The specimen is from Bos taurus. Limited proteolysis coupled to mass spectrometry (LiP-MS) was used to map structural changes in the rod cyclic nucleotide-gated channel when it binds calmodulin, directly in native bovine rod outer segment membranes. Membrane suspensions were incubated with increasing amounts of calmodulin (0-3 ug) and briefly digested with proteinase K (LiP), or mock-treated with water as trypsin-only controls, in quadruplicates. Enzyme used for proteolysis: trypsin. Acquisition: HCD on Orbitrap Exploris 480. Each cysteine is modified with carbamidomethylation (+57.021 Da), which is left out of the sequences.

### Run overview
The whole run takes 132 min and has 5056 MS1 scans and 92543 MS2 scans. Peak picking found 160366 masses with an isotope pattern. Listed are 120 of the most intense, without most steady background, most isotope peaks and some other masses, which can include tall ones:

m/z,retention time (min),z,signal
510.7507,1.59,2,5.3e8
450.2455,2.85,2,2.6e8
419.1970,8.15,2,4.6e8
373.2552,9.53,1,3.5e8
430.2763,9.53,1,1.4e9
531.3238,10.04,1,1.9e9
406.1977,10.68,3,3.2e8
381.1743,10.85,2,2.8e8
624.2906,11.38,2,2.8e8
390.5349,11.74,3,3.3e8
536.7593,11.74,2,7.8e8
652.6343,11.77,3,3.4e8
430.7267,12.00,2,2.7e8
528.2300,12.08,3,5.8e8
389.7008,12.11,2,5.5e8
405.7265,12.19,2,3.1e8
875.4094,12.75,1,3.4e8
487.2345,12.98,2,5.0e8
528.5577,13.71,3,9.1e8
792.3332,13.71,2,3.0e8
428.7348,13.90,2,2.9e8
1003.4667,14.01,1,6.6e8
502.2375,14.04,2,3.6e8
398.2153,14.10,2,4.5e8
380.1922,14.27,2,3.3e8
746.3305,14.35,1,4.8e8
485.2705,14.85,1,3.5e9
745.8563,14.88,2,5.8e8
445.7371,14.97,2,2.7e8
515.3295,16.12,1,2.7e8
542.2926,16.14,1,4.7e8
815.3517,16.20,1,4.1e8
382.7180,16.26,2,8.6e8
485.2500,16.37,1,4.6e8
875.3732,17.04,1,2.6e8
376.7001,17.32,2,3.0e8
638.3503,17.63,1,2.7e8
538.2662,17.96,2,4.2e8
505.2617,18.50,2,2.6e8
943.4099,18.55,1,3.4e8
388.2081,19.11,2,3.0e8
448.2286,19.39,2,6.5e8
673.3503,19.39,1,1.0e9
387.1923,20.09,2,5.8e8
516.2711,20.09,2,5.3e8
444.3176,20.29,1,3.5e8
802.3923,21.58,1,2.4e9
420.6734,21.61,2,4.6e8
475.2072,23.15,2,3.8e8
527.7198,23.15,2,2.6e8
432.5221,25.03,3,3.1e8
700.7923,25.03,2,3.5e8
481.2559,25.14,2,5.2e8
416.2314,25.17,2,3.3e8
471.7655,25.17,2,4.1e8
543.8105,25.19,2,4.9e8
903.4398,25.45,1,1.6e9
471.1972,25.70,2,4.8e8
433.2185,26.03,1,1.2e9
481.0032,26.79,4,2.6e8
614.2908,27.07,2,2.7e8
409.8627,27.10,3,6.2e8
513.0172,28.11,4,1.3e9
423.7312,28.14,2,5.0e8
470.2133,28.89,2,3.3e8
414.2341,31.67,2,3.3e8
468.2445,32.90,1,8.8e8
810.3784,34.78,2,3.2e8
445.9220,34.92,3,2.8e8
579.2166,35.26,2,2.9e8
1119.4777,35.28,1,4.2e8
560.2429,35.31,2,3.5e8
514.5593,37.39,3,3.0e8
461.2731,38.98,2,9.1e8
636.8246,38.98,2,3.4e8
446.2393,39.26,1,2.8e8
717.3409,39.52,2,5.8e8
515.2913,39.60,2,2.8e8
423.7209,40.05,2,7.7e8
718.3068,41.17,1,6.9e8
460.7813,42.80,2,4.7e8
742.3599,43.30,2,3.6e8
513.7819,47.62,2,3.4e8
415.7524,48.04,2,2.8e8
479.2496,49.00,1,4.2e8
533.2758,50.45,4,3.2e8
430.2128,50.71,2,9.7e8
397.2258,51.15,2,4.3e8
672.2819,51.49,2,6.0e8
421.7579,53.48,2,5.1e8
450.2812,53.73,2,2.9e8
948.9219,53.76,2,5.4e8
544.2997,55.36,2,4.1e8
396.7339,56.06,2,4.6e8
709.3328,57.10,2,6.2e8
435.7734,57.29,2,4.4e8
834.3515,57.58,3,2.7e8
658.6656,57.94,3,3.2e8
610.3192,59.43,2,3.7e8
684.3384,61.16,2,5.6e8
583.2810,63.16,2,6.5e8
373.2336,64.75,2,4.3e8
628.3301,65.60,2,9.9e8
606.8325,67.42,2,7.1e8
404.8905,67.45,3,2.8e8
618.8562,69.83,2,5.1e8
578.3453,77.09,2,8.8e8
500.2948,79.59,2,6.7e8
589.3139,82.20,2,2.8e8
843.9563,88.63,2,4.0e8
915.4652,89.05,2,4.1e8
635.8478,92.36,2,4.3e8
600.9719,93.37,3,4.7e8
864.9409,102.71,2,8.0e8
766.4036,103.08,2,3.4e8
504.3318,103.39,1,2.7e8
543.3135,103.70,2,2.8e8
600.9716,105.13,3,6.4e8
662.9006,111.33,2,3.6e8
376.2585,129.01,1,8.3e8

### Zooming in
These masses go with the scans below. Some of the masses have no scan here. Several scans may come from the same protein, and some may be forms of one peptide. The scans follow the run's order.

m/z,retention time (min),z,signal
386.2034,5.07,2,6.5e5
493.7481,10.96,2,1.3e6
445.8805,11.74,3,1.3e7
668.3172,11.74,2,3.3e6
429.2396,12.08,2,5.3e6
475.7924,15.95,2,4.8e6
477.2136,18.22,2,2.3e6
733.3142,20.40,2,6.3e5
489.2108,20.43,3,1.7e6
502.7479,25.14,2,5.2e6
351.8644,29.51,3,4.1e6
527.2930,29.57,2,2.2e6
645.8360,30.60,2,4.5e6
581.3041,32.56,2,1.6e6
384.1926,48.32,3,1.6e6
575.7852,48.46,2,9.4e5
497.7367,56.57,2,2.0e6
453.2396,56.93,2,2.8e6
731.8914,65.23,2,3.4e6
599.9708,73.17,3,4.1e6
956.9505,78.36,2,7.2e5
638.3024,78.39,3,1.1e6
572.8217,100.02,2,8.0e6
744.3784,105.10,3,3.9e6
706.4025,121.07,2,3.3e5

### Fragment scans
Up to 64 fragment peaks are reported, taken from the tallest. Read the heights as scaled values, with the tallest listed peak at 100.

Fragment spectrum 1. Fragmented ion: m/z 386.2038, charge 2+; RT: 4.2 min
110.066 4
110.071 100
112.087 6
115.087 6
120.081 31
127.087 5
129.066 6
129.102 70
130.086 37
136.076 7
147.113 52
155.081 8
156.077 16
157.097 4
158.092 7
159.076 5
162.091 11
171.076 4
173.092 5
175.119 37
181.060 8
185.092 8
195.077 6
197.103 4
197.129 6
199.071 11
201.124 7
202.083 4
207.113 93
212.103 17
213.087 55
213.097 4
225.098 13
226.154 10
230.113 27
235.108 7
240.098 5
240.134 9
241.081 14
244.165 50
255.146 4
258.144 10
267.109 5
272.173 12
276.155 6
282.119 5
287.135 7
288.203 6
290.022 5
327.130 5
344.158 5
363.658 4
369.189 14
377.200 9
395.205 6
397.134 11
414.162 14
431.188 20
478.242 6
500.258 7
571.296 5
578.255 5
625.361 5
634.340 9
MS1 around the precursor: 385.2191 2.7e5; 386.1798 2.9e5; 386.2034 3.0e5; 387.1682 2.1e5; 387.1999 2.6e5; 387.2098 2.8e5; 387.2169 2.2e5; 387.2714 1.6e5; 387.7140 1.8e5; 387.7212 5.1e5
Proposed sequence: HSGLTEK
Match confidence: secure
Runners-up: none close
Source protein: Oxygen-regulated protein 1 (RP1, Q8MJ05)
What each peak is: 147.113 [y1], 276.155 [y2], 377.200 [y3], 634.340 [y6], 225.098 [b2], 282.119 [b3], 395.205 [b4], 129.102 [y1-H2O], 130.086 [y1-NH3], 258.144 [y2-H2O], 478.242 [b5-H2O], 197.103 [a2], 110.071 [H immonium]

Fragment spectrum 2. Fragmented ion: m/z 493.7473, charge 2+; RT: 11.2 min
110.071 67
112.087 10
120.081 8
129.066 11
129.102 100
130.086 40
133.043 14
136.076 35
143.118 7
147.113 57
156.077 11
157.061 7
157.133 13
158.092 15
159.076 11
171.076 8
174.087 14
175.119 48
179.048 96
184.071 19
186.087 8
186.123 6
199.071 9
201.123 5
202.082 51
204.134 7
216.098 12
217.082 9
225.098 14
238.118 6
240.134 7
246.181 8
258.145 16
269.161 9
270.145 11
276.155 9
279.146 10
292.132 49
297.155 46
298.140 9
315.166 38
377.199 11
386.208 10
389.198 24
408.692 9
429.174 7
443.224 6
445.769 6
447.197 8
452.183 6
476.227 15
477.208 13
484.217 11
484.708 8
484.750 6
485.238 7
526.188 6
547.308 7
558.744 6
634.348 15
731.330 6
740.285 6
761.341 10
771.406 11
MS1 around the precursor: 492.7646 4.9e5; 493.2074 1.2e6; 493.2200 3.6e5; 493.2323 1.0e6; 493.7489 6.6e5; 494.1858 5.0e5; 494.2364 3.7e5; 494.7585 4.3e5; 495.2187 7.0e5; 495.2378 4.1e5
Against scan 1, the neutral mass is about 215.09 Da heavier. The peaks in common include that scan's y1, y2 and y3.
Proposed sequence: TNHSGLTEK
Match confidence: secure
Runners-up: none close
Source protein: Oxygen-regulated protein 1 (RP1, Q8MJ05)
What each peak is: 147.113 [y1], 276.155 [y2], 377.199 [y3], 547.308 [y5], 771.406 [y7], 386.208 [y7++], 443.224 [y8++], 216.098 [b2], 129.102 [y1-H2O], 130.086 [y1-NH3], 258.145 [y2-H2O], 199.071 [b2-NH3], 485.238 [p-NH3++], 110.071 [H immonium]

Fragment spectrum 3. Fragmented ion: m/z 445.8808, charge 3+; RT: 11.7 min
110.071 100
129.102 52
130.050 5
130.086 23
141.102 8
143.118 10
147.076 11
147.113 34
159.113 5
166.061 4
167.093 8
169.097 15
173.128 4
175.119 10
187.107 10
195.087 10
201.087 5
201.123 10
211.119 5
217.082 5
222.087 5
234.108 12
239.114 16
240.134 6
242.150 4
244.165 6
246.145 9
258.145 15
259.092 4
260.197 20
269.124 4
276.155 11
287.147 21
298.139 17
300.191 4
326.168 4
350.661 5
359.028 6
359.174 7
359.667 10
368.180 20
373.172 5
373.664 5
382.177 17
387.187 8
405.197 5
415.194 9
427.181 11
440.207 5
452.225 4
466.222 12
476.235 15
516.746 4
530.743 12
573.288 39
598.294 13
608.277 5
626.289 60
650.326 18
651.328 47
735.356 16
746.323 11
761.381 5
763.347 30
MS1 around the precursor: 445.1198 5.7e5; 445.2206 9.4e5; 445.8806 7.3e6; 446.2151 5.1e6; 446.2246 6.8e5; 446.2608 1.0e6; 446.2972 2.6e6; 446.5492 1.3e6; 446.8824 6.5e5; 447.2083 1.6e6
Proposed sequence: EREPNHPAEEK
Match confidence: secure
Runners-up: none close
Source protein: Oxygen-regulated protein 1 (RP1, Q8MJ05)
What each peak is: 147.113 [y1], 276.155 [y2], 405.197 [y3], 476.235 [y4], 573.288 [y5], 287.147 [y5++], 415.194 [b3], 626.289 [b5], 763.347 [b6], 382.177 [b6++], 466.222 [b8++], 530.743 [b9++], 129.102 [y1-H2O], 130.086 [y1-NH3], 258.145 [y2-H2O], 387.187 [y3-H2O], 516.746 [y9-H2O++], 269.124 [b2-NH3], 608.277 [b5-H2O], 746.323 [b6-NH3], 373.172 [b6-H2O++], 373.664 [b6-NH3++], 598.294 [a5], 735.356 [a6], 440.207 [p-NH3+++], 141.102 [internal PA-CO], 169.097 [internal PA], 201.087 [internal AE], 259.092 [internal EE], 298.139 [internal PAE], 427.181 [internal PAEE], 110.071 [H immonium]

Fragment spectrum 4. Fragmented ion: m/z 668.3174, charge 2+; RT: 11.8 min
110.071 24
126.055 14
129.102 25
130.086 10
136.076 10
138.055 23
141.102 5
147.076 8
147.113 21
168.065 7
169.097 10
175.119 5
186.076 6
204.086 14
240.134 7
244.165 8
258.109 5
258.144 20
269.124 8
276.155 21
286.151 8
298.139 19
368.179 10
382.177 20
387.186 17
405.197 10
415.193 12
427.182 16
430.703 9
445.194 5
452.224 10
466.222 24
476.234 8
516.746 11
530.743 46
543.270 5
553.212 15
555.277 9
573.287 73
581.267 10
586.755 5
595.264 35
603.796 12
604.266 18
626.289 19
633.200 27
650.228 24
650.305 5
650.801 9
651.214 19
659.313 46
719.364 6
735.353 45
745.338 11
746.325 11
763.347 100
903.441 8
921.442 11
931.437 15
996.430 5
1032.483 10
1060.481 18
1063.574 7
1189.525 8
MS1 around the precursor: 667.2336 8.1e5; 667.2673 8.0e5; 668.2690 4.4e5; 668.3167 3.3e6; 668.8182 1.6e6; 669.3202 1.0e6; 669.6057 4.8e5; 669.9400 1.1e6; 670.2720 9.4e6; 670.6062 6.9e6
The same neutral mass as scan 3, in a different charge state and at about the same time. Recurring here: scan 3's b6++, b8++, b9++, y1, y2, y3, y4 and y5.
Proposed sequence: EREPNHPAEEK
Match confidence: secure
Runners-up: none close
Source protein: Oxygen-regulated protein 1 (RP1, Q8MJ05)
What each peak is: 147.113 [y1], 276.155 [y2], 405.197 [y3], 476.234 [y4], 573.287 [y5], 921.442 [y8], 603.796 [y10++], 286.151 [b2], 415.193 [b3], 626.289 [b5], 763.347 [b6], 382.177 [b6++], 430.703 [b7++], 931.437 [b8], 466.222 [b8++], 1060.481 [b9], 530.743 [b9++], 1189.525 [b10], 595.264 [b10++], 129.102 [y1-H2O], 130.086 [y1-NH3], 258.144 [y2-H2O], 387.186 [y3-H2O], 555.277 [y5-H2O], 452.224 [y8-H2O++], 1032.483 [y9-H2O], 516.746 [y9-H2O++], 269.124 [b2-NH3], 745.338 [b6-H2O], 746.325 [b6-NH3], 586.755 [b10-NH3++], 735.353 [a6], 903.441 [a8], 659.313 [p-H2O++], 141.102 [internal PA-CO], 169.097 [internal PA], 298.139 [internal PAE], 427.182 [internal PAEE], 110.071 [H immonium]

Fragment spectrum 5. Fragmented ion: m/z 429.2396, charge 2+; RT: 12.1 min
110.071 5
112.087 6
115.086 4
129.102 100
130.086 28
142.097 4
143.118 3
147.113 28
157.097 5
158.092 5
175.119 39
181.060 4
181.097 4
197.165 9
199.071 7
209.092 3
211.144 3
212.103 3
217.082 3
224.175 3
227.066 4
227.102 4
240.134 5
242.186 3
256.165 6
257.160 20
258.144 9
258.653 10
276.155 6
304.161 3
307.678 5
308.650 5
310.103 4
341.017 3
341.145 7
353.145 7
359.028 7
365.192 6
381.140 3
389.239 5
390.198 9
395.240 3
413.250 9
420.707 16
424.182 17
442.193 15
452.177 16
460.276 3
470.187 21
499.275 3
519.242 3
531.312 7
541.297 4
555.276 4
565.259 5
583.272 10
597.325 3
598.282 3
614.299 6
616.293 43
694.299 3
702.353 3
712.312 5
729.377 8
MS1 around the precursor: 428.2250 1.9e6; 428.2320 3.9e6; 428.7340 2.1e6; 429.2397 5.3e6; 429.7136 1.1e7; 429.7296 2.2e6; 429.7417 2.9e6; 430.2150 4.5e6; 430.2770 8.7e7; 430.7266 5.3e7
Proposed sequence: KLPENEK
Match confidence: secure
Runners-up: none close
Source protein: Oxygen-regulated protein 1 (RP1, Q8MJ05)
What each peak is: 147.113 [y1], 276.155 [y2], 390.198 [y3], 519.242 [y4], 616.293 [y5], 308.650 [y5++], 729.377 [y6], 365.192 [y6++], 242.186 [b2], 129.102 [y1-H2O], 130.086 [y1-NH3], 258.144 [y2-H2O], 598.282 [y5-H2O], 224.175 [b2-H2O], 341.145 [internal PEN], 470.187 [internal PENE]

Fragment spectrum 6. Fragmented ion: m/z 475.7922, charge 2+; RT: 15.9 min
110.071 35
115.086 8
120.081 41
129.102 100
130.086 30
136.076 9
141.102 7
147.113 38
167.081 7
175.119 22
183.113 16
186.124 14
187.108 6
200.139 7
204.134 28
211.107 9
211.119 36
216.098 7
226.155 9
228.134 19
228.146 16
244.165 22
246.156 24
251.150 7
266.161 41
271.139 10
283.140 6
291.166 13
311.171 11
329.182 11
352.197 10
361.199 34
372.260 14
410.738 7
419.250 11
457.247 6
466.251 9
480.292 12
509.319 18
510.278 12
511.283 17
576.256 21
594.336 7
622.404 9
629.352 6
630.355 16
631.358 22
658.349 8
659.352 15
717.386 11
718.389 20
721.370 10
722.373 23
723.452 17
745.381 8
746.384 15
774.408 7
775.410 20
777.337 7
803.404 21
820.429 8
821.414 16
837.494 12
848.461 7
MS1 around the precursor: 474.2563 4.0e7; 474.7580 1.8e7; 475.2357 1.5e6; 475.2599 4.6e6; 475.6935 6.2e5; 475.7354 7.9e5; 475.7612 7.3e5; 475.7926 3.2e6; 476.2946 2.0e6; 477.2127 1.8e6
Proposed sequence: LNTIHKPK
Match confidence: secure
Runners-up: none close
Source protein: Oxygen-regulated protein 1 (RP1, Q8MJ05)
What each peak is: 147.113 [y1], 244.165 [y2], 372.260 [y3], 509.319 [y4], 622.404 [y5], 723.452 [y6], 837.494 [y7], 419.250 [y7++], 228.134 [b2], 329.182 [b3], 129.102 [y1-H2O], 130.086 [y1-NH3], 226.155 [y2-H2O], 410.738 [y7-NH3++], 211.107 [b2-NH3], 311.171 [b3-H2O], 200.139 [a2], 352.197 [internal TIH], 480.292 [internal TIHK], 110.071 [H immonium]

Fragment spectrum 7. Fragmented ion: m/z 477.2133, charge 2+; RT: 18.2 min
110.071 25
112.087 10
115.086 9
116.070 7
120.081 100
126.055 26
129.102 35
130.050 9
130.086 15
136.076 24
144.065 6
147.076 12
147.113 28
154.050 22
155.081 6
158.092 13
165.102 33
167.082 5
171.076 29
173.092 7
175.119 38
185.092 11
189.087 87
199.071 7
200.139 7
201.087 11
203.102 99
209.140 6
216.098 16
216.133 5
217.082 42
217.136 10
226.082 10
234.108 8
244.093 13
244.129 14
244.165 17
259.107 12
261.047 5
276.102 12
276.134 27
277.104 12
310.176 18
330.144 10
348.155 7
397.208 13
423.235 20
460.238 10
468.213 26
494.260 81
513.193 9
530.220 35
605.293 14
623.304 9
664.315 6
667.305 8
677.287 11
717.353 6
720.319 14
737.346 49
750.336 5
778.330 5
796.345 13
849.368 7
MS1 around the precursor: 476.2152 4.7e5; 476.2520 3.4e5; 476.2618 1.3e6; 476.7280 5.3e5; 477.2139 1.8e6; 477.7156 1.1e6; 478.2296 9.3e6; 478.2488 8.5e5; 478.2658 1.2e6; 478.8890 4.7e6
Proposed sequence: SENEPSYK
Match confidence: secure
Runners-up: none close
Source protein: Oxygen-regulated protein 1 (RP1, Q8MJ05)
What each peak is: 147.113 [y1], 310.176 [y2], 397.208 [y3], 494.260 [y4], 623.304 [y5], 737.346 [y6], 217.082 [b2], 129.102 [y1-H2O], 130.086 [y1-NH3], 605.293 [y5-H2O], 720.319 [y6-NH3], 849.368 [y7-NH3], 199.071 [b2-H2O], 189.087 [a2], 468.213 [p-H2O++], 330.144 [internal PSY-H2O], 348.155 [internal PSY], 136.076 [Y immonium]

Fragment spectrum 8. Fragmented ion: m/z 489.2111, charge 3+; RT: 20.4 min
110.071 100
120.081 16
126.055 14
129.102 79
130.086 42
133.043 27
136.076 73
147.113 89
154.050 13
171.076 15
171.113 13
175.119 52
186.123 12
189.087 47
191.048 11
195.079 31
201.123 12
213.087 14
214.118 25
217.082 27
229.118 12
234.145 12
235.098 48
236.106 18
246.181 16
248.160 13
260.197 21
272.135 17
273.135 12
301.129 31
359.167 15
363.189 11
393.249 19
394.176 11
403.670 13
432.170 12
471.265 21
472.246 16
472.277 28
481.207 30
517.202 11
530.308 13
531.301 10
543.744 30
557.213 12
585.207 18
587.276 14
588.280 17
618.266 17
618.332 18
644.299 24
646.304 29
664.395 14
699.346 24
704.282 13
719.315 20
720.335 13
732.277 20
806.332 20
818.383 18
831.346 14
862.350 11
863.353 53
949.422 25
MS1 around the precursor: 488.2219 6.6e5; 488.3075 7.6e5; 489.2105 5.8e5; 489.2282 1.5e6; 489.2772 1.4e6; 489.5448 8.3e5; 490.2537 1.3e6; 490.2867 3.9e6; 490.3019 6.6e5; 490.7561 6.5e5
Proposed sequence: SEYHMVTHSCSK
Match confidence: secure
Runners-up: none close
Source protein: Oxygen-regulated protein 1 (RP1, Q8MJ05)
What each peak is: 147.113 [y1], 234.145 [y2], 394.176 [y3], 481.207 [y4], 618.266 [y5], 719.315 [y6], 818.383 [y7], 949.422 [y8], 543.744 [y9++], 217.082 [b2], 517.202 [b4], 129.102 [y1-H2O], 130.086 [y1-NH3], 189.087 [a2], 432.170 [internal YHM], 110.071 [H immonium], 133.043 [C(cam) immonium], 136.076 [Y immonium]

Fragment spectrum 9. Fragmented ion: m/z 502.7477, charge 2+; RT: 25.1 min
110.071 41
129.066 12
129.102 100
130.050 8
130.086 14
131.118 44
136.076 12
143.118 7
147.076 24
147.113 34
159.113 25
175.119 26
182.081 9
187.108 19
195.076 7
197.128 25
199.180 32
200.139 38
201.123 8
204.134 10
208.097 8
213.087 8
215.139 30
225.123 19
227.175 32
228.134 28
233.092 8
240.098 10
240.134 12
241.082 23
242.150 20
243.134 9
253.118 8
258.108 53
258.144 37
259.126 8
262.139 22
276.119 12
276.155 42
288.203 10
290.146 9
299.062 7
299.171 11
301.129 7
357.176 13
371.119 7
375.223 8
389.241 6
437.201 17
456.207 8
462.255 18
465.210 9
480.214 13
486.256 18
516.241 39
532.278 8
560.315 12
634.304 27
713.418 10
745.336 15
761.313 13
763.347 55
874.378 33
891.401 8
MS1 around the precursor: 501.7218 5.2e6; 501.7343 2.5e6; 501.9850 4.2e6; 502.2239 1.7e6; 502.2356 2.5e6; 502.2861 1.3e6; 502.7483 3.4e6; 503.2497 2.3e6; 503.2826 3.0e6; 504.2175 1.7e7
Proposed sequence: LQEGDSLDK
Match confidence: secure
Runners-up: none close
Source protein: Oxygen-regulated protein 1 (RP1, Q8MJ05)
What each peak is: 147.113 [y1], 262.139 [y2], 375.223 [y3], 462.255 [y4], 634.304 [y6], 763.347 [y7], 891.401 [y8], 242.150 [b2], 129.102 [y1-H2O], 130.086 [y1-NH3], 745.336 [y7-H2O], 874.378 [y8-NH3], 437.201 [y8-H2O++], 225.123 [b2-NH3]

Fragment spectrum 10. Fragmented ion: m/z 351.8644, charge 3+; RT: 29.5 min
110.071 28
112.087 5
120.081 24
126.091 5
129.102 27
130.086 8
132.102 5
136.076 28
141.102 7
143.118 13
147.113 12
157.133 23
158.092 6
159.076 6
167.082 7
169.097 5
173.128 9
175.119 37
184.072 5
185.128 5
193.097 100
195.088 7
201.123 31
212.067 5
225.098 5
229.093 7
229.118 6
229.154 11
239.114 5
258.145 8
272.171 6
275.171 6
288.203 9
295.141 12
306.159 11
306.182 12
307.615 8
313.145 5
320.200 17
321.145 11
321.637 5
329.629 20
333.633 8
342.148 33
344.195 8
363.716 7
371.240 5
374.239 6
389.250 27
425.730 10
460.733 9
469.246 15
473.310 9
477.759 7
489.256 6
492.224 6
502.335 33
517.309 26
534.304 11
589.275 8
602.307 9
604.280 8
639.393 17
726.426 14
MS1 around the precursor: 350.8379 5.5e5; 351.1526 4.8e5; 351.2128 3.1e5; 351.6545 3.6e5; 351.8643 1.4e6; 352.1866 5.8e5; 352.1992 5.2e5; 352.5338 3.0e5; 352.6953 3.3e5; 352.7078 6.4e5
Proposed sequence: VNNSHITLR
Match confidence: secure
Runners-up: none close
Source protein: Oxygen-regulated protein 1 (RP1, Q8MJ05)
What each peak is: 175.119 [y1], 288.203 [y2], 389.250 [y3], 502.335 [y4], 639.393 [y5], 320.200 [y5++], 726.426 [y6], 363.716 [y6++], 477.759 [y8++], 158.092 [y1-NH3], 371.240 [y3-H2O], 469.246 [y8-NH3++], 110.071 [H immonium], 112.087 [R-NH3 immonium]

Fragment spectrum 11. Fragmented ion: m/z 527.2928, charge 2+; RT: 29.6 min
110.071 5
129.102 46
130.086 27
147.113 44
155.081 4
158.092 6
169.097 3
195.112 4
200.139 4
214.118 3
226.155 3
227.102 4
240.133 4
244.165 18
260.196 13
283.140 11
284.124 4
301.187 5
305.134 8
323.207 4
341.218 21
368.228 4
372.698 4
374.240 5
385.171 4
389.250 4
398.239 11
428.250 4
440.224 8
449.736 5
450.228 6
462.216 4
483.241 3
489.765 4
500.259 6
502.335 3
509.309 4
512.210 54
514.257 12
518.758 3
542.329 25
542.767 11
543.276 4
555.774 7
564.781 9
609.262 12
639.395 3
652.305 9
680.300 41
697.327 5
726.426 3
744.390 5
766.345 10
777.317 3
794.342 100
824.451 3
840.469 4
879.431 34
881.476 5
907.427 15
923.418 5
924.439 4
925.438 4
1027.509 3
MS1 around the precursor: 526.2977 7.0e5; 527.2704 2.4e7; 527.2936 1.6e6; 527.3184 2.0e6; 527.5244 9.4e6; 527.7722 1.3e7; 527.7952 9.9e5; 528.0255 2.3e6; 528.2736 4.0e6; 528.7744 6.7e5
The same neutral mass as scan 10, at another charge and at about the same time. Shared peaks include scan 10's y3, y4, y5 and y6.
Proposed sequence: VNNSHITLR
Match confidence: probable
Runners-up: none close
Source protein: Oxygen-regulated protein 1 (RP1, Q8MJ05)
What each peak is: 389.250 [y3], 502.335 [y4], 639.395 [y5], 726.426 [y6], 840.469 [y7], 214.118 [b2], 158.092 [y1-NH3], 110.071 [H immonium]

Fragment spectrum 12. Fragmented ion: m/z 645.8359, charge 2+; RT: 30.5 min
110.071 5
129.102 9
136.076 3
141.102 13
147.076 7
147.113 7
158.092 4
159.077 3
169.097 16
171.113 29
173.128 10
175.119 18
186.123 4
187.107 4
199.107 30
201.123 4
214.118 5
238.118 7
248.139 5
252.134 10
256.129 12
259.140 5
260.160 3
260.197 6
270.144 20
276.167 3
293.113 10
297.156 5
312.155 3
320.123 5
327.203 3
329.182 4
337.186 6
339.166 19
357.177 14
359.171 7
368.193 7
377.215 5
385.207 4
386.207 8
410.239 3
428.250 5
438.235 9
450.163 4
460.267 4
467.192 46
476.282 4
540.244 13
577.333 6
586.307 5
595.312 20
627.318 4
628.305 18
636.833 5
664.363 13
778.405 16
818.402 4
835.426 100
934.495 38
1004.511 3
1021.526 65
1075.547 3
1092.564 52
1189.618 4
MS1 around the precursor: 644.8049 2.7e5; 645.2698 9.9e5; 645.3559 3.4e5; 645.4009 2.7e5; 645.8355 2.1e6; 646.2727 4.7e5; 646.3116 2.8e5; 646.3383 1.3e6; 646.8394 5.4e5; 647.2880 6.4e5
Proposed sequence: TPASVGNSTVTTR
Match confidence: secure
Runners-up: none close
Source protein: Oxygen-regulated protein 1 (RP1, Q8MJ05)
What each peak is: 175.119 [y1], 276.167 [y2], 377.215 [y3], 476.282 [y4], 577.333 [y5], 664.363 [y6], 778.405 [y7], 835.426 [y8], 934.495 [y9], 1021.526 [y10], 1092.564 [y11], 1189.618 [y12], 595.312 [y12++], 199.107 [b2], 270.144 [b3], 357.177 [b4], 158.092 [y1-NH3], 259.140 [y2-NH3], 818.402 [y8-NH3], 586.307 [y12-H2O++], 252.134 [b3-H2O], 339.166 [b4-H2O], 438.235 [b5-H2O], 171.113 [a2], 329.182 [a4], 636.833 [p-H2O++], 141.102 [internal PA-CO], 159.077 [internal AS], 169.097 [internal PA], 173.128 [internal TV-CO], 187.107 [internal SV], 201.123 [internal TV], 238.118 [internal PAS-H2O], 256.129 [internal PAS]

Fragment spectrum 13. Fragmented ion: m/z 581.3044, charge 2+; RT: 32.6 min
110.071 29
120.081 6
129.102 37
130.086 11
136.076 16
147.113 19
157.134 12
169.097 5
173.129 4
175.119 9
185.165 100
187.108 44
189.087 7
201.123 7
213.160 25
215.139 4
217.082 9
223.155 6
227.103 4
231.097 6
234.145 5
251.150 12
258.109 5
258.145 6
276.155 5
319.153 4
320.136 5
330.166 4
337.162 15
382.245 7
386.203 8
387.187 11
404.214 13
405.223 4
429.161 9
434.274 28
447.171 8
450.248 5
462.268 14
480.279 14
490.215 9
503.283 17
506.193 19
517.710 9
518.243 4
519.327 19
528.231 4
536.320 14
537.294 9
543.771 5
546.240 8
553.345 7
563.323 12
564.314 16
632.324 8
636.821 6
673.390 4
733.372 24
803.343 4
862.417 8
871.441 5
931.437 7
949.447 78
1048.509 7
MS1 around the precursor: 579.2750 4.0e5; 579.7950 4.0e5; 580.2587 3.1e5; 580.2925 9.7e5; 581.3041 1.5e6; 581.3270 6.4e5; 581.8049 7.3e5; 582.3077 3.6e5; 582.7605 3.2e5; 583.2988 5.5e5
Proposed sequence: LVSETEVQEK
Match confidence: secure
Runners-up: none close
Source protein: Oxygen-regulated protein 1 (RP1, Q8MJ05)
What each peak is: 147.113 [y1], 276.155 [y2], 404.214 [y3], 503.283 [y4], 632.324 [y5], 733.372 [y6], 862.417 [y7], 949.447 [y8], 1048.509 [y9], 213.160 [b2], 129.102 [y1-H2O], 130.086 [y1-NH3], 258.145 [y2-H2O], 386.203 [y3-H2O], 387.187 [y3-NH3], 931.437 [y8-H2O], 185.165 [a2], 169.097 [internal VS-H2O], 187.108 [internal VS], 189.087 [internal SE-CO], 217.082 [internal SE], 231.097 [internal ET], 258.109 [internal QE], 330.166 [internal TEV], 447.171 [internal SETE]

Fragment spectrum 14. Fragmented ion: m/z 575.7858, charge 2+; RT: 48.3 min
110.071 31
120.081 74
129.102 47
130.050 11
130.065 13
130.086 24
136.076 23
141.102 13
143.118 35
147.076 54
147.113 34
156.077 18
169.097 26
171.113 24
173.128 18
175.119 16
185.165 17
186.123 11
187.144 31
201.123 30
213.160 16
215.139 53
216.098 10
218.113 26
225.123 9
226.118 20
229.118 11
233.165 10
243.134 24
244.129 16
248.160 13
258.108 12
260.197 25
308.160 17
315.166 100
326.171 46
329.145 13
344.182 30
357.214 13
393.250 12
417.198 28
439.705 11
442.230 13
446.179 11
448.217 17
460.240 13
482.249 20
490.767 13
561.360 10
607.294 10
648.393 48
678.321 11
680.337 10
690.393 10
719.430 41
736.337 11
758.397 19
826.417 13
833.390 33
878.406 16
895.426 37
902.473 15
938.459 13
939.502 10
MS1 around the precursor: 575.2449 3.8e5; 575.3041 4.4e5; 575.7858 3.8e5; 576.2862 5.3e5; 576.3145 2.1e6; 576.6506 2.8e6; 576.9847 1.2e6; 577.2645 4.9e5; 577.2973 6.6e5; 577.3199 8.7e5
Proposed sequence: AVFPENVTHH
Match confidence: favoured
Runners-up: none close
Source protein: Oxygen-regulated protein 1 (RP1, Q8MJ05), if the peptide is right
What each peak is: 156.077 [y1], 607.294 [y5], 736.337 [y6], 833.390 [y7], 417.198 [y7++], 171.113 [b2], 143.118 [a2], 110.071 [H immonium], 120.081 [F immonium]

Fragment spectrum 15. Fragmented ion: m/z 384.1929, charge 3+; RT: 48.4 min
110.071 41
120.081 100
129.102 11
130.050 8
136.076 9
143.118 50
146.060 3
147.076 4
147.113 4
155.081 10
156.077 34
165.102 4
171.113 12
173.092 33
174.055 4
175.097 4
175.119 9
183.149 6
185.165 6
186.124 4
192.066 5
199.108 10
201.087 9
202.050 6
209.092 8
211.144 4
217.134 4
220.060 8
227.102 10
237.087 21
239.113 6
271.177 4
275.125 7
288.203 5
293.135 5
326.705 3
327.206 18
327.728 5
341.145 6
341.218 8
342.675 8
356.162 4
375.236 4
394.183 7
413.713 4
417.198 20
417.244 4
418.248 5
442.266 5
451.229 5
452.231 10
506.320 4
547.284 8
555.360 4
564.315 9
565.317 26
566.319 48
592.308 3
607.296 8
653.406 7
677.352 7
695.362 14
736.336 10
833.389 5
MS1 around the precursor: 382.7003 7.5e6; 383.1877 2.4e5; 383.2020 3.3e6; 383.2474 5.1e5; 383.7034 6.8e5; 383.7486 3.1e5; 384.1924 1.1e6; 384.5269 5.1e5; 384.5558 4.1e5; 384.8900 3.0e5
Proposed sequence: AVFPENVTHH
Match confidence: secure
Runners-up: none close
Source protein: Oxygen-regulated protein 1 (RP1, Q8MJ05)
What each peak is: 156.077 [y1], 293.135 [y2], 394.183 [y3], 607.296 [y5], 736.336 [y6], 833.389 [y7], 417.198 [y7++], 171.113 [b2], 275.125 [y2-H2O], 143.118 [a2], 341.145 [internal PEN], 110.071 [H immonium], 120.081 [F immonium]

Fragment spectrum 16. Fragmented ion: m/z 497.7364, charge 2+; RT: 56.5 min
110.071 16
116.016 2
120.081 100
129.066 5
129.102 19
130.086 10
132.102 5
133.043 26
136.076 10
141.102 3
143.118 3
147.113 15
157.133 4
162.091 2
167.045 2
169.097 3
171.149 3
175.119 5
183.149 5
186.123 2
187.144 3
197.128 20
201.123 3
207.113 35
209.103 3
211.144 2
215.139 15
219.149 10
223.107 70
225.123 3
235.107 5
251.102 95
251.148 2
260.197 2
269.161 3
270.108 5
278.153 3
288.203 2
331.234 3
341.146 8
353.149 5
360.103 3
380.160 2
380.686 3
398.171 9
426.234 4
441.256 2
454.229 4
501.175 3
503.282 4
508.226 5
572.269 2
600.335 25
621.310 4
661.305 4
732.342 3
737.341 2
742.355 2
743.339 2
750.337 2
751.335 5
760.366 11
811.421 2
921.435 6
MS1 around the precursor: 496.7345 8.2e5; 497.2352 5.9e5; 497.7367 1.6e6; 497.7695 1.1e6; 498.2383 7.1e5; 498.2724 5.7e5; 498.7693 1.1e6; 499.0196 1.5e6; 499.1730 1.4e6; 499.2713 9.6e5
Proposed sequence: SFCPGDALK
Match confidence: secure
Runners-up: none close
Source protein: Oxygen-regulated protein 1 (RP1, Q8MJ05)
What each peak is: 147.113 [y1], 260.197 [y2], 331.234 [y3], 503.282 [y5], 600.335 [y6], 760.366 [y7], 380.686 [y7++], 235.107 [b2], 129.102 [y1-H2O], 130.086 [y1-NH3], 742.355 [y7-H2O], 743.339 [y7-NH3], 207.113 [a2], 270.108 [internal PGD], 341.146 [internal PGDA], 454.229 [internal PGDAL], 120.081 [F immonium], 133.043 [C(cam) immonium]

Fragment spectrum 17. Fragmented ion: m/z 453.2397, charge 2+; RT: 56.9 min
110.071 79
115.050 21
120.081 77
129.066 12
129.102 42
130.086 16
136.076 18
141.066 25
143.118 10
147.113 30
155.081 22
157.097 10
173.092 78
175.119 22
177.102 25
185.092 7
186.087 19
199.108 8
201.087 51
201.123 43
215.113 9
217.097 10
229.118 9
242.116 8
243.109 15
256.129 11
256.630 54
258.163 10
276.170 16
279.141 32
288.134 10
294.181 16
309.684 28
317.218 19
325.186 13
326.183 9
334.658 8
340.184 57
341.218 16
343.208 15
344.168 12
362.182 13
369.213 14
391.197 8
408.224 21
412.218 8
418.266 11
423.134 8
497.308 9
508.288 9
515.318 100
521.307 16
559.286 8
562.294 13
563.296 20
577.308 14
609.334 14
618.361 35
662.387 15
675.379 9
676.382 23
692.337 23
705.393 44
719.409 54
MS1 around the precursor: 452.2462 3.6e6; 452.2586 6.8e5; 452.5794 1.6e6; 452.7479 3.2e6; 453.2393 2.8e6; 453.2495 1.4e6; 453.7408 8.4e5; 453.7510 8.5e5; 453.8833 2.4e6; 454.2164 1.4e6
Proposed sequence: AESPLNFK
Match confidence: secure
Runners-up: none close
Source protein: Oxygen-regulated protein 1 (RP1, Q8MJ05)
What each peak is: 147.113 [y1], 294.181 [y2], 408.224 [y3], 521.307 [y4], 618.361 [y5], 309.684 [y5++], 705.393 [y6], 201.087 [b2], 129.102 [y1-H2O], 130.086 [y1-NH3], 276.170 [y2-H2O], 391.197 [y3-NH3], 173.092 [a2], 325.186 [internal PLN], 412.218 [internal SPLN], 120.081 [F immonium]

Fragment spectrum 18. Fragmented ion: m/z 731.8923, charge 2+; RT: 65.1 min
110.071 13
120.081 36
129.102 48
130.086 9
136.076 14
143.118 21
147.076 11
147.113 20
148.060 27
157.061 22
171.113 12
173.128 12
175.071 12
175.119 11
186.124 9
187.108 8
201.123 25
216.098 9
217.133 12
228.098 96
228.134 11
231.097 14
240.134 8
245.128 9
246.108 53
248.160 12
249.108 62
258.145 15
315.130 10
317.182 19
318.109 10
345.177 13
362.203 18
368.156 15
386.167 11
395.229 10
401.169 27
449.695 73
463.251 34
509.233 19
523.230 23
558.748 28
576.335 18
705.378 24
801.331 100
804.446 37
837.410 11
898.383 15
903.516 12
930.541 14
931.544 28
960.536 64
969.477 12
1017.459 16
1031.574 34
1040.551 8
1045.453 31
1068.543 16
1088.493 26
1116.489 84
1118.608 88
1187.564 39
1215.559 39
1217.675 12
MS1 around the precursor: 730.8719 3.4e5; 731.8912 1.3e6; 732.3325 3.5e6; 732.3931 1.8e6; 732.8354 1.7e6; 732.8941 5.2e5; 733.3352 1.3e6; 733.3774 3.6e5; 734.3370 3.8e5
Proposed sequence: SSAVSAGVVEITSQK
Match confidence: secure
Runners-up: none close
Source protein: Oxygen-regulated protein 1 (RP1, Q8MJ05)
What each peak is: 147.113 [y1], 362.203 [y3], 463.251 [y4], 576.335 [y5], 705.378 [y6], 804.446 [y7], 903.516 [y8], 960.536 [y9], 1031.574 [y10], 1118.608 [y11], 1217.675 [y12], 175.071 [b2], 246.108 [b3], 345.177 [b4], 129.102 [y1-H2O], 130.086 [y1-NH3], 258.145 [y2-NH3], 157.061 [b2-H2O], 228.098 [b3-H2O], 147.076 [a2], 317.182 [a4], 216.098 [internal SAG], 228.134 [internal AGV]

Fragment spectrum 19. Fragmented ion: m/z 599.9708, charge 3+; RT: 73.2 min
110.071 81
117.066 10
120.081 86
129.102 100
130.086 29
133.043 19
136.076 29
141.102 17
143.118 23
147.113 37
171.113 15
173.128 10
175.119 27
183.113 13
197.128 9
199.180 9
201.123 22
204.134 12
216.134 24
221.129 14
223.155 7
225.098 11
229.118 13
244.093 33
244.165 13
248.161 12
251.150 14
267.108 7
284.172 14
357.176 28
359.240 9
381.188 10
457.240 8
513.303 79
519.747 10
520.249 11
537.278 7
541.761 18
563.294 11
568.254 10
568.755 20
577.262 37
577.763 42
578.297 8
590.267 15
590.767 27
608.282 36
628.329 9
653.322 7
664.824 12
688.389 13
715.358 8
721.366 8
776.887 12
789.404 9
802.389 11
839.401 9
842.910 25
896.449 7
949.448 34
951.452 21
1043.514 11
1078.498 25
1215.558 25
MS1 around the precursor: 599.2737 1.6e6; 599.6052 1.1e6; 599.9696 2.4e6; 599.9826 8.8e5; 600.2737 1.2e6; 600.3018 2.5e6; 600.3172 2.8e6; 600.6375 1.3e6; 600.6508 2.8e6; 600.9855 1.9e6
Proposed sequence: IDQLIHEFSHCGLTK
Match confidence: secure
Runners-up: none close
Source protein: Oxygen-regulated protein 1 (RP1, Q8MJ05)
What each peak is: 147.113 [y1], 248.161 [y2], 578.297 [y5], 715.358 [y6], 802.389 [y7], 949.448 [y8], 1078.498 [y9], 1215.558 [y10], 608.282 [y10++], 664.824 [y11++], 721.366 [y12++], 842.910 [y14++], 229.118 [b2], 357.176 [b3], 129.102 [y1-H2O], 130.086 [y1-NH3], 776.887 [y13-NH3++], 201.123 [a2], 110.071 [H immonium], 120.081 [F immonium], 133.043 [C(cam) immonium]

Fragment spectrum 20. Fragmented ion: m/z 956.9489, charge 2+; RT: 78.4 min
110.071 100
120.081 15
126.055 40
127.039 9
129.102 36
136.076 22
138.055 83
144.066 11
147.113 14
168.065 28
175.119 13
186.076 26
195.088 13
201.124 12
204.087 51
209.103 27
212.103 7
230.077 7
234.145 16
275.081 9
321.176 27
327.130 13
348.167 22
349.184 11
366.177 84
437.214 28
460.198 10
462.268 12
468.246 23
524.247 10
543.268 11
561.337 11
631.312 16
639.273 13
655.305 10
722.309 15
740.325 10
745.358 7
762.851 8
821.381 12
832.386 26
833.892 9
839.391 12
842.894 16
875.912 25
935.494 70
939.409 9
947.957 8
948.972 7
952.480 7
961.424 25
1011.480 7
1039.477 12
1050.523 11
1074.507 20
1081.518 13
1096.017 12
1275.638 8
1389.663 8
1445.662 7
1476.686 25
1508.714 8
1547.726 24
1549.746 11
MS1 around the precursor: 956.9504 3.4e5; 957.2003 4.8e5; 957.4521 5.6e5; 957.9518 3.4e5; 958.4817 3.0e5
Proposed sequence: DLHASDTVIESNYFSSK
Match confidence: secure
Runners-up: none close
Source protein: Oxygen-regulated protein 1 (RP1, Q8MJ05)
What each peak is: 147.113 [y1], 234.145 [y2], 321.176 [y3], 468.246 [y4], 631.312 [y5], 745.358 [y6], 832.386 [y7], 961.424 [y8], 1074.507 [y9], 1389.663 [y12], 1476.686 [y13], 1547.726 [y14], 842.894 [y15++], 366.177 [b3], 437.214 [b4], 524.247 [b5], 639.273 [b6], 740.325 [b7], 839.391 [b8], 952.480 [b9], 1081.518 [b10], 1445.662 [b13], 129.102 [y1-H2O], 833.892 [y15-H2O++], 348.167 [b3-H2O], 722.309 [b7-H2O], 821.381 [b8-H2O], 201.124 [a2], 947.957 [p-H2O++], 209.103 [internal HA], 110.071 [H immonium], 120.081 [F immonium], 136.076 [Y immonium]

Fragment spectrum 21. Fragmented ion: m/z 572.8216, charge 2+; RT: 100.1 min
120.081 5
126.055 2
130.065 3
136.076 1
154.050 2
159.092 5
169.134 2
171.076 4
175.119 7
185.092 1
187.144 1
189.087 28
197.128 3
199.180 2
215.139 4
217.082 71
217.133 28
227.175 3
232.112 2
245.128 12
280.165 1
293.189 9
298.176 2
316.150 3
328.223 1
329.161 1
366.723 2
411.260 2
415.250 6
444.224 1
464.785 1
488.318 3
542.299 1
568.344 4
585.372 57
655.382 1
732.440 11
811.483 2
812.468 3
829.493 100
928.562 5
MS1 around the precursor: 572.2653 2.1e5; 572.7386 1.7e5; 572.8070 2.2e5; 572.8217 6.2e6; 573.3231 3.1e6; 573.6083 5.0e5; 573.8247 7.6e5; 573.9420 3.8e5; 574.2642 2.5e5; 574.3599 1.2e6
Proposed sequence: SEVPFPSLIR
Match confidence: secure
Runners-up: none close
Source protein: Oxygen-regulated protein 1 (RP1, Q8MJ05)
What each peak is: 175.119 [y1], 488.318 [y4], 585.372 [y5], 293.189 [y5++], 732.440 [y6], 366.723 [y6++], 829.493 [y7], 415.250 [y7++], 928.562 [y8], 464.785 [y8++], 217.082 [b2], 316.150 [b3], 568.344 [y5-NH3], 811.483 [y7-H2O], 812.468 [y7-NH3], 189.087 [a2], 169.134 [internal VP-CO], 185.092 [internal PS], 197.128 [internal VP], 199.180 [internal LI-CO], 217.133 [internal PF-CO], 227.175 [internal LI], 245.128 [internal PF], 280.165 [internal PSL-H2O], 298.176 [internal PSL], 411.260 [internal PSLI], 542.299 [internal PFPSL], 655.382 [internal PFPSLI], 120.081 [F immonium]

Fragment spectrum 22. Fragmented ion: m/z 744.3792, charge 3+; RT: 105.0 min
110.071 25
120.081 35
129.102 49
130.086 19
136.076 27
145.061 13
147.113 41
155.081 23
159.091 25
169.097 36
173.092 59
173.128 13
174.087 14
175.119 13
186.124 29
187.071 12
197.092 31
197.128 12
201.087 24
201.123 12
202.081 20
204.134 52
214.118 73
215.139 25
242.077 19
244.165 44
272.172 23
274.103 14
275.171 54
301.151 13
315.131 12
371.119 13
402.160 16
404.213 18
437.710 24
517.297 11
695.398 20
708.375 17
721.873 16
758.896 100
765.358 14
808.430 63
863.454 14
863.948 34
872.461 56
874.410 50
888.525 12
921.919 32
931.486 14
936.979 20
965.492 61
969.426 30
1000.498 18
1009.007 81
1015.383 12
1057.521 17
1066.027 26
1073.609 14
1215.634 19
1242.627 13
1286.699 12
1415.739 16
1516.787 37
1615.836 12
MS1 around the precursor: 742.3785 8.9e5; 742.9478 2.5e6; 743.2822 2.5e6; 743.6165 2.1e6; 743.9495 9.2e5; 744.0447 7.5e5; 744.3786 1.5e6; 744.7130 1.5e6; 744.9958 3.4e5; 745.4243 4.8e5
Proposed sequence: VNSGEQVTEELIREELEAGK picked at isotope +1
Match confidence: secure
Runners-up: none close
Source protein: Oxygen-regulated protein 1 (RP1, Q8MJ05)
What each peak is: 147.113 [y1], 204.134 [y2], 275.171 [y3], 404.213 [y4], 517.297 [y5], 931.486 [y8], 1286.699 [y11], 1415.739 [y12], 708.375 [y12++], 1516.787 [y13], 758.896 [y13++], 808.430 [y14++], 872.461 [y15++], 936.979 [y16++], 965.492 [y17++], 1009.007 [y18++], 1066.027 [y19++], 214.118 [b2], 301.151 [b3], 129.102 [y1-H2O], 130.086 [y1-NH3], 863.454 [y15-H2O++], 863.948 [y15-NH3++], 1000.498 [y18-NH3++], 1057.521 [y19-NH3++], 197.092 [b2-NH3], 186.124 [a2], 145.061 [internal SG], 173.092 [internal EA-CO], 173.128 [internal VT-CO], 174.087 [internal NS-CO], 187.071 [internal GE], 201.087 [internal EA], 201.123 [internal VT], 202.081 [internal NS], 274.103 [internal SGE], 315.131 [internal GEQ], 402.160 [internal SGEQ]

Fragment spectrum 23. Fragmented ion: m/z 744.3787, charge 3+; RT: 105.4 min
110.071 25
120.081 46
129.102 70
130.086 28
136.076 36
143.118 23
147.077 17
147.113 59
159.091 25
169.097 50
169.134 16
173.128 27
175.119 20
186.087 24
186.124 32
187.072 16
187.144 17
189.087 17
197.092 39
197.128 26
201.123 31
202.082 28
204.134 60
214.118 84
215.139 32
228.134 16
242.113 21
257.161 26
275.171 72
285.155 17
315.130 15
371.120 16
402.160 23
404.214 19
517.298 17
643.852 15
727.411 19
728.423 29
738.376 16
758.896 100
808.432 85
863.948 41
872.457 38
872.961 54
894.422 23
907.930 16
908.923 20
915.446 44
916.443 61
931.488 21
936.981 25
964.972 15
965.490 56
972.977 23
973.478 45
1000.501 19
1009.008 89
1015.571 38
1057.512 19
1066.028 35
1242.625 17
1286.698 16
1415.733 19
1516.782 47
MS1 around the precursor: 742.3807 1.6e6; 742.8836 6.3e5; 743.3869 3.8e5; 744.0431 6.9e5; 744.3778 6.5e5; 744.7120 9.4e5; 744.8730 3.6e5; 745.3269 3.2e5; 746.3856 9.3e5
Proposed sequence: VNSGEQVTEELIREELEAGK picked at isotope +1
Match confidence: secure
Runners-up: none close
Source protein: Oxygen-regulated protein 1 (RP1, Q8MJ05)
What each peak is: 147.113 [y1], 204.134 [y2], 275.171 [y3], 404.214 [y4], 517.298 [y5], 931.488 [y8], 1286.698 [y11], 643.852 [y11++], 1415.733 [y12], 1516.782 [y13], 758.896 [y13++], 808.432 [y14++], 872.457 [y15++], 936.981 [y16++], 965.490 [y17++], 1009.008 [y18++], 1066.028 [y19++], 214.118 [b2], 129.102 [y1-H2O], 130.086 [y1-NH3], 257.161 [y3-H2O], 863.948 [y15-NH3++], 1000.501 [y18-NH3++], 1057.512 [y19-NH3++], 197.092 [b2-NH3], 186.124 [a2], 738.376 [p-NH3+++], 173.128 [internal VT-CO], 187.072 [internal GE], 201.123 [internal VT], 202.082 [internal NS], 228.134 [internal QV], 315.130 [internal GEQ], 402.160 [internal SGEQ], 872.961 [y15++ iso1]

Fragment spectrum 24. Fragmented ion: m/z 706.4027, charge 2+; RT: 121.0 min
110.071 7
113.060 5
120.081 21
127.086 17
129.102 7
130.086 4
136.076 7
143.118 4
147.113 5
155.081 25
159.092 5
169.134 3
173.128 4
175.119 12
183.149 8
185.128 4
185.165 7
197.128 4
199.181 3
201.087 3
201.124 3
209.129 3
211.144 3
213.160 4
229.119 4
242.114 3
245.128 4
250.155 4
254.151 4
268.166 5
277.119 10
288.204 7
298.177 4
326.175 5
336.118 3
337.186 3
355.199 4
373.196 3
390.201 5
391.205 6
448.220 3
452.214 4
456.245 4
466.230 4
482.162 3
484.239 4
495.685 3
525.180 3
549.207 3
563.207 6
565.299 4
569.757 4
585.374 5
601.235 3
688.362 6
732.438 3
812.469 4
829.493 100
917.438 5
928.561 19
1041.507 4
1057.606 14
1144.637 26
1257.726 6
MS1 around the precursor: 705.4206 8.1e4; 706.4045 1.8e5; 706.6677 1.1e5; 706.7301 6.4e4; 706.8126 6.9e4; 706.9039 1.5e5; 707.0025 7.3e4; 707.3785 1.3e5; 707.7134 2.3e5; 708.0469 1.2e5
Against scan 21, the neutral mass is about 267.16 Da heavier. The peaks in common include that scan's y1, y5, y6, y7 and y8. Moved by the same mass: scan 21's b2 to 484.239 (b5 here).
Proposed sequence: GPLSEVPFPSLIR
Match confidence: secure
Runners-up: none close
Source protein: Oxygen-regulated protein 1 (RP1, Q8MJ05)
What each peak is: 175.119 [y1], 288.204 [y2], 585.374 [y5], 732.438 [y6], 829.493 [y7], 928.561 [y8], 1057.606 [y9], 1144.637 [y10], 1257.726 [y11], 155.081 [b2], 268.166 [b3], 355.199 [b4], 484.239 [b5], 812.469 [y7-NH3], 250.155 [b3-H2O], 337.186 [b4-H2O], 466.230 [b5-H2O], 565.299 [b6-H2O], 127.086 [a2], 456.245 [a5], 169.134 [internal VP-CO], 173.128 [internal LS-CO], 183.149 [internal PL-CO], 197.128 [internal VP], 201.124 [internal LS], 211.144 [internal PL], 229.119 [internal EV], 245.128 [internal PF], 298.177 [internal PLS], 120.081 [F immonium]

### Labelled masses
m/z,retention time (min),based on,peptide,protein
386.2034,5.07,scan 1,HSGLTEK,RP1
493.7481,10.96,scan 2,TNHSGLTEK,RP1
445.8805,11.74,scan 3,EREPNHPAEEK,RP1
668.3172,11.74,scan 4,EREPNHPAEEK,RP1
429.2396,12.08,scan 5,KLPENEK,RP1
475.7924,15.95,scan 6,LNTIHKPK,RP1
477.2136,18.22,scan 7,SENEPSYK,RP1
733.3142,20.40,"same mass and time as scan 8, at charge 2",SEYHMVTHSCSK,RP1
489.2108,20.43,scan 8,SEYHMVTHSCSK,RP1
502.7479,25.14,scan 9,LQEGDSLDK,RP1
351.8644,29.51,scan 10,VNNSHITLR,RP1
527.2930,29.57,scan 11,VNNSHITLR,RP1
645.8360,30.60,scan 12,TPASVGNSTVTTR,RP1
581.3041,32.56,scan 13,LVSETEVQEK,RP1
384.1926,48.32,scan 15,AVFPENVTHH,RP1
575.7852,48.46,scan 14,AVFPENVTHH (uncertain),"RP1, if the peptide is right"
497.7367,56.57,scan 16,SFCPGDALK,RP1
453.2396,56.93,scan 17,AESPLNFK,RP1
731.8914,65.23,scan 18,SSAVSAGVVEITSQK,RP1
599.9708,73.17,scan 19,IDQLIHEFSHCGLTK,RP1
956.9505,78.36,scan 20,DLHASDTVIESNYFSSK,RP1
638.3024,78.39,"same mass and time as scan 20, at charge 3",DLHASDTVIESNYFSSK,RP1
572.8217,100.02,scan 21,SEVPFPSLIR,RP1
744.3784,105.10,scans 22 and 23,VNSGEQVTEELIREELEAGK picked at isotope +1,RP1
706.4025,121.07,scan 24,GPLSEVPFPSLIR,RP1

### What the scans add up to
- Scans 1, 2, 3, 4, 5, 6, 7, 8, 9, 10, 11, 12, 13, 15, 16, 17, 18, 19, 20, 21, 22, 23 and 24: 20 peptides of Oxygen-regulated protein 1 (RP1, Q8MJ05). These scans cover residues 469-478, 496-507, 541-555, 628-661, 729-745, 760-767, 857-865, 899-908, 1109-1121, 1143-1151, 1190-1198, 1453-1472, 1543-1550, 1568-1575, 1817-1827 and 1873-1881 of its 2105 residues. Scan 14 may belong here too.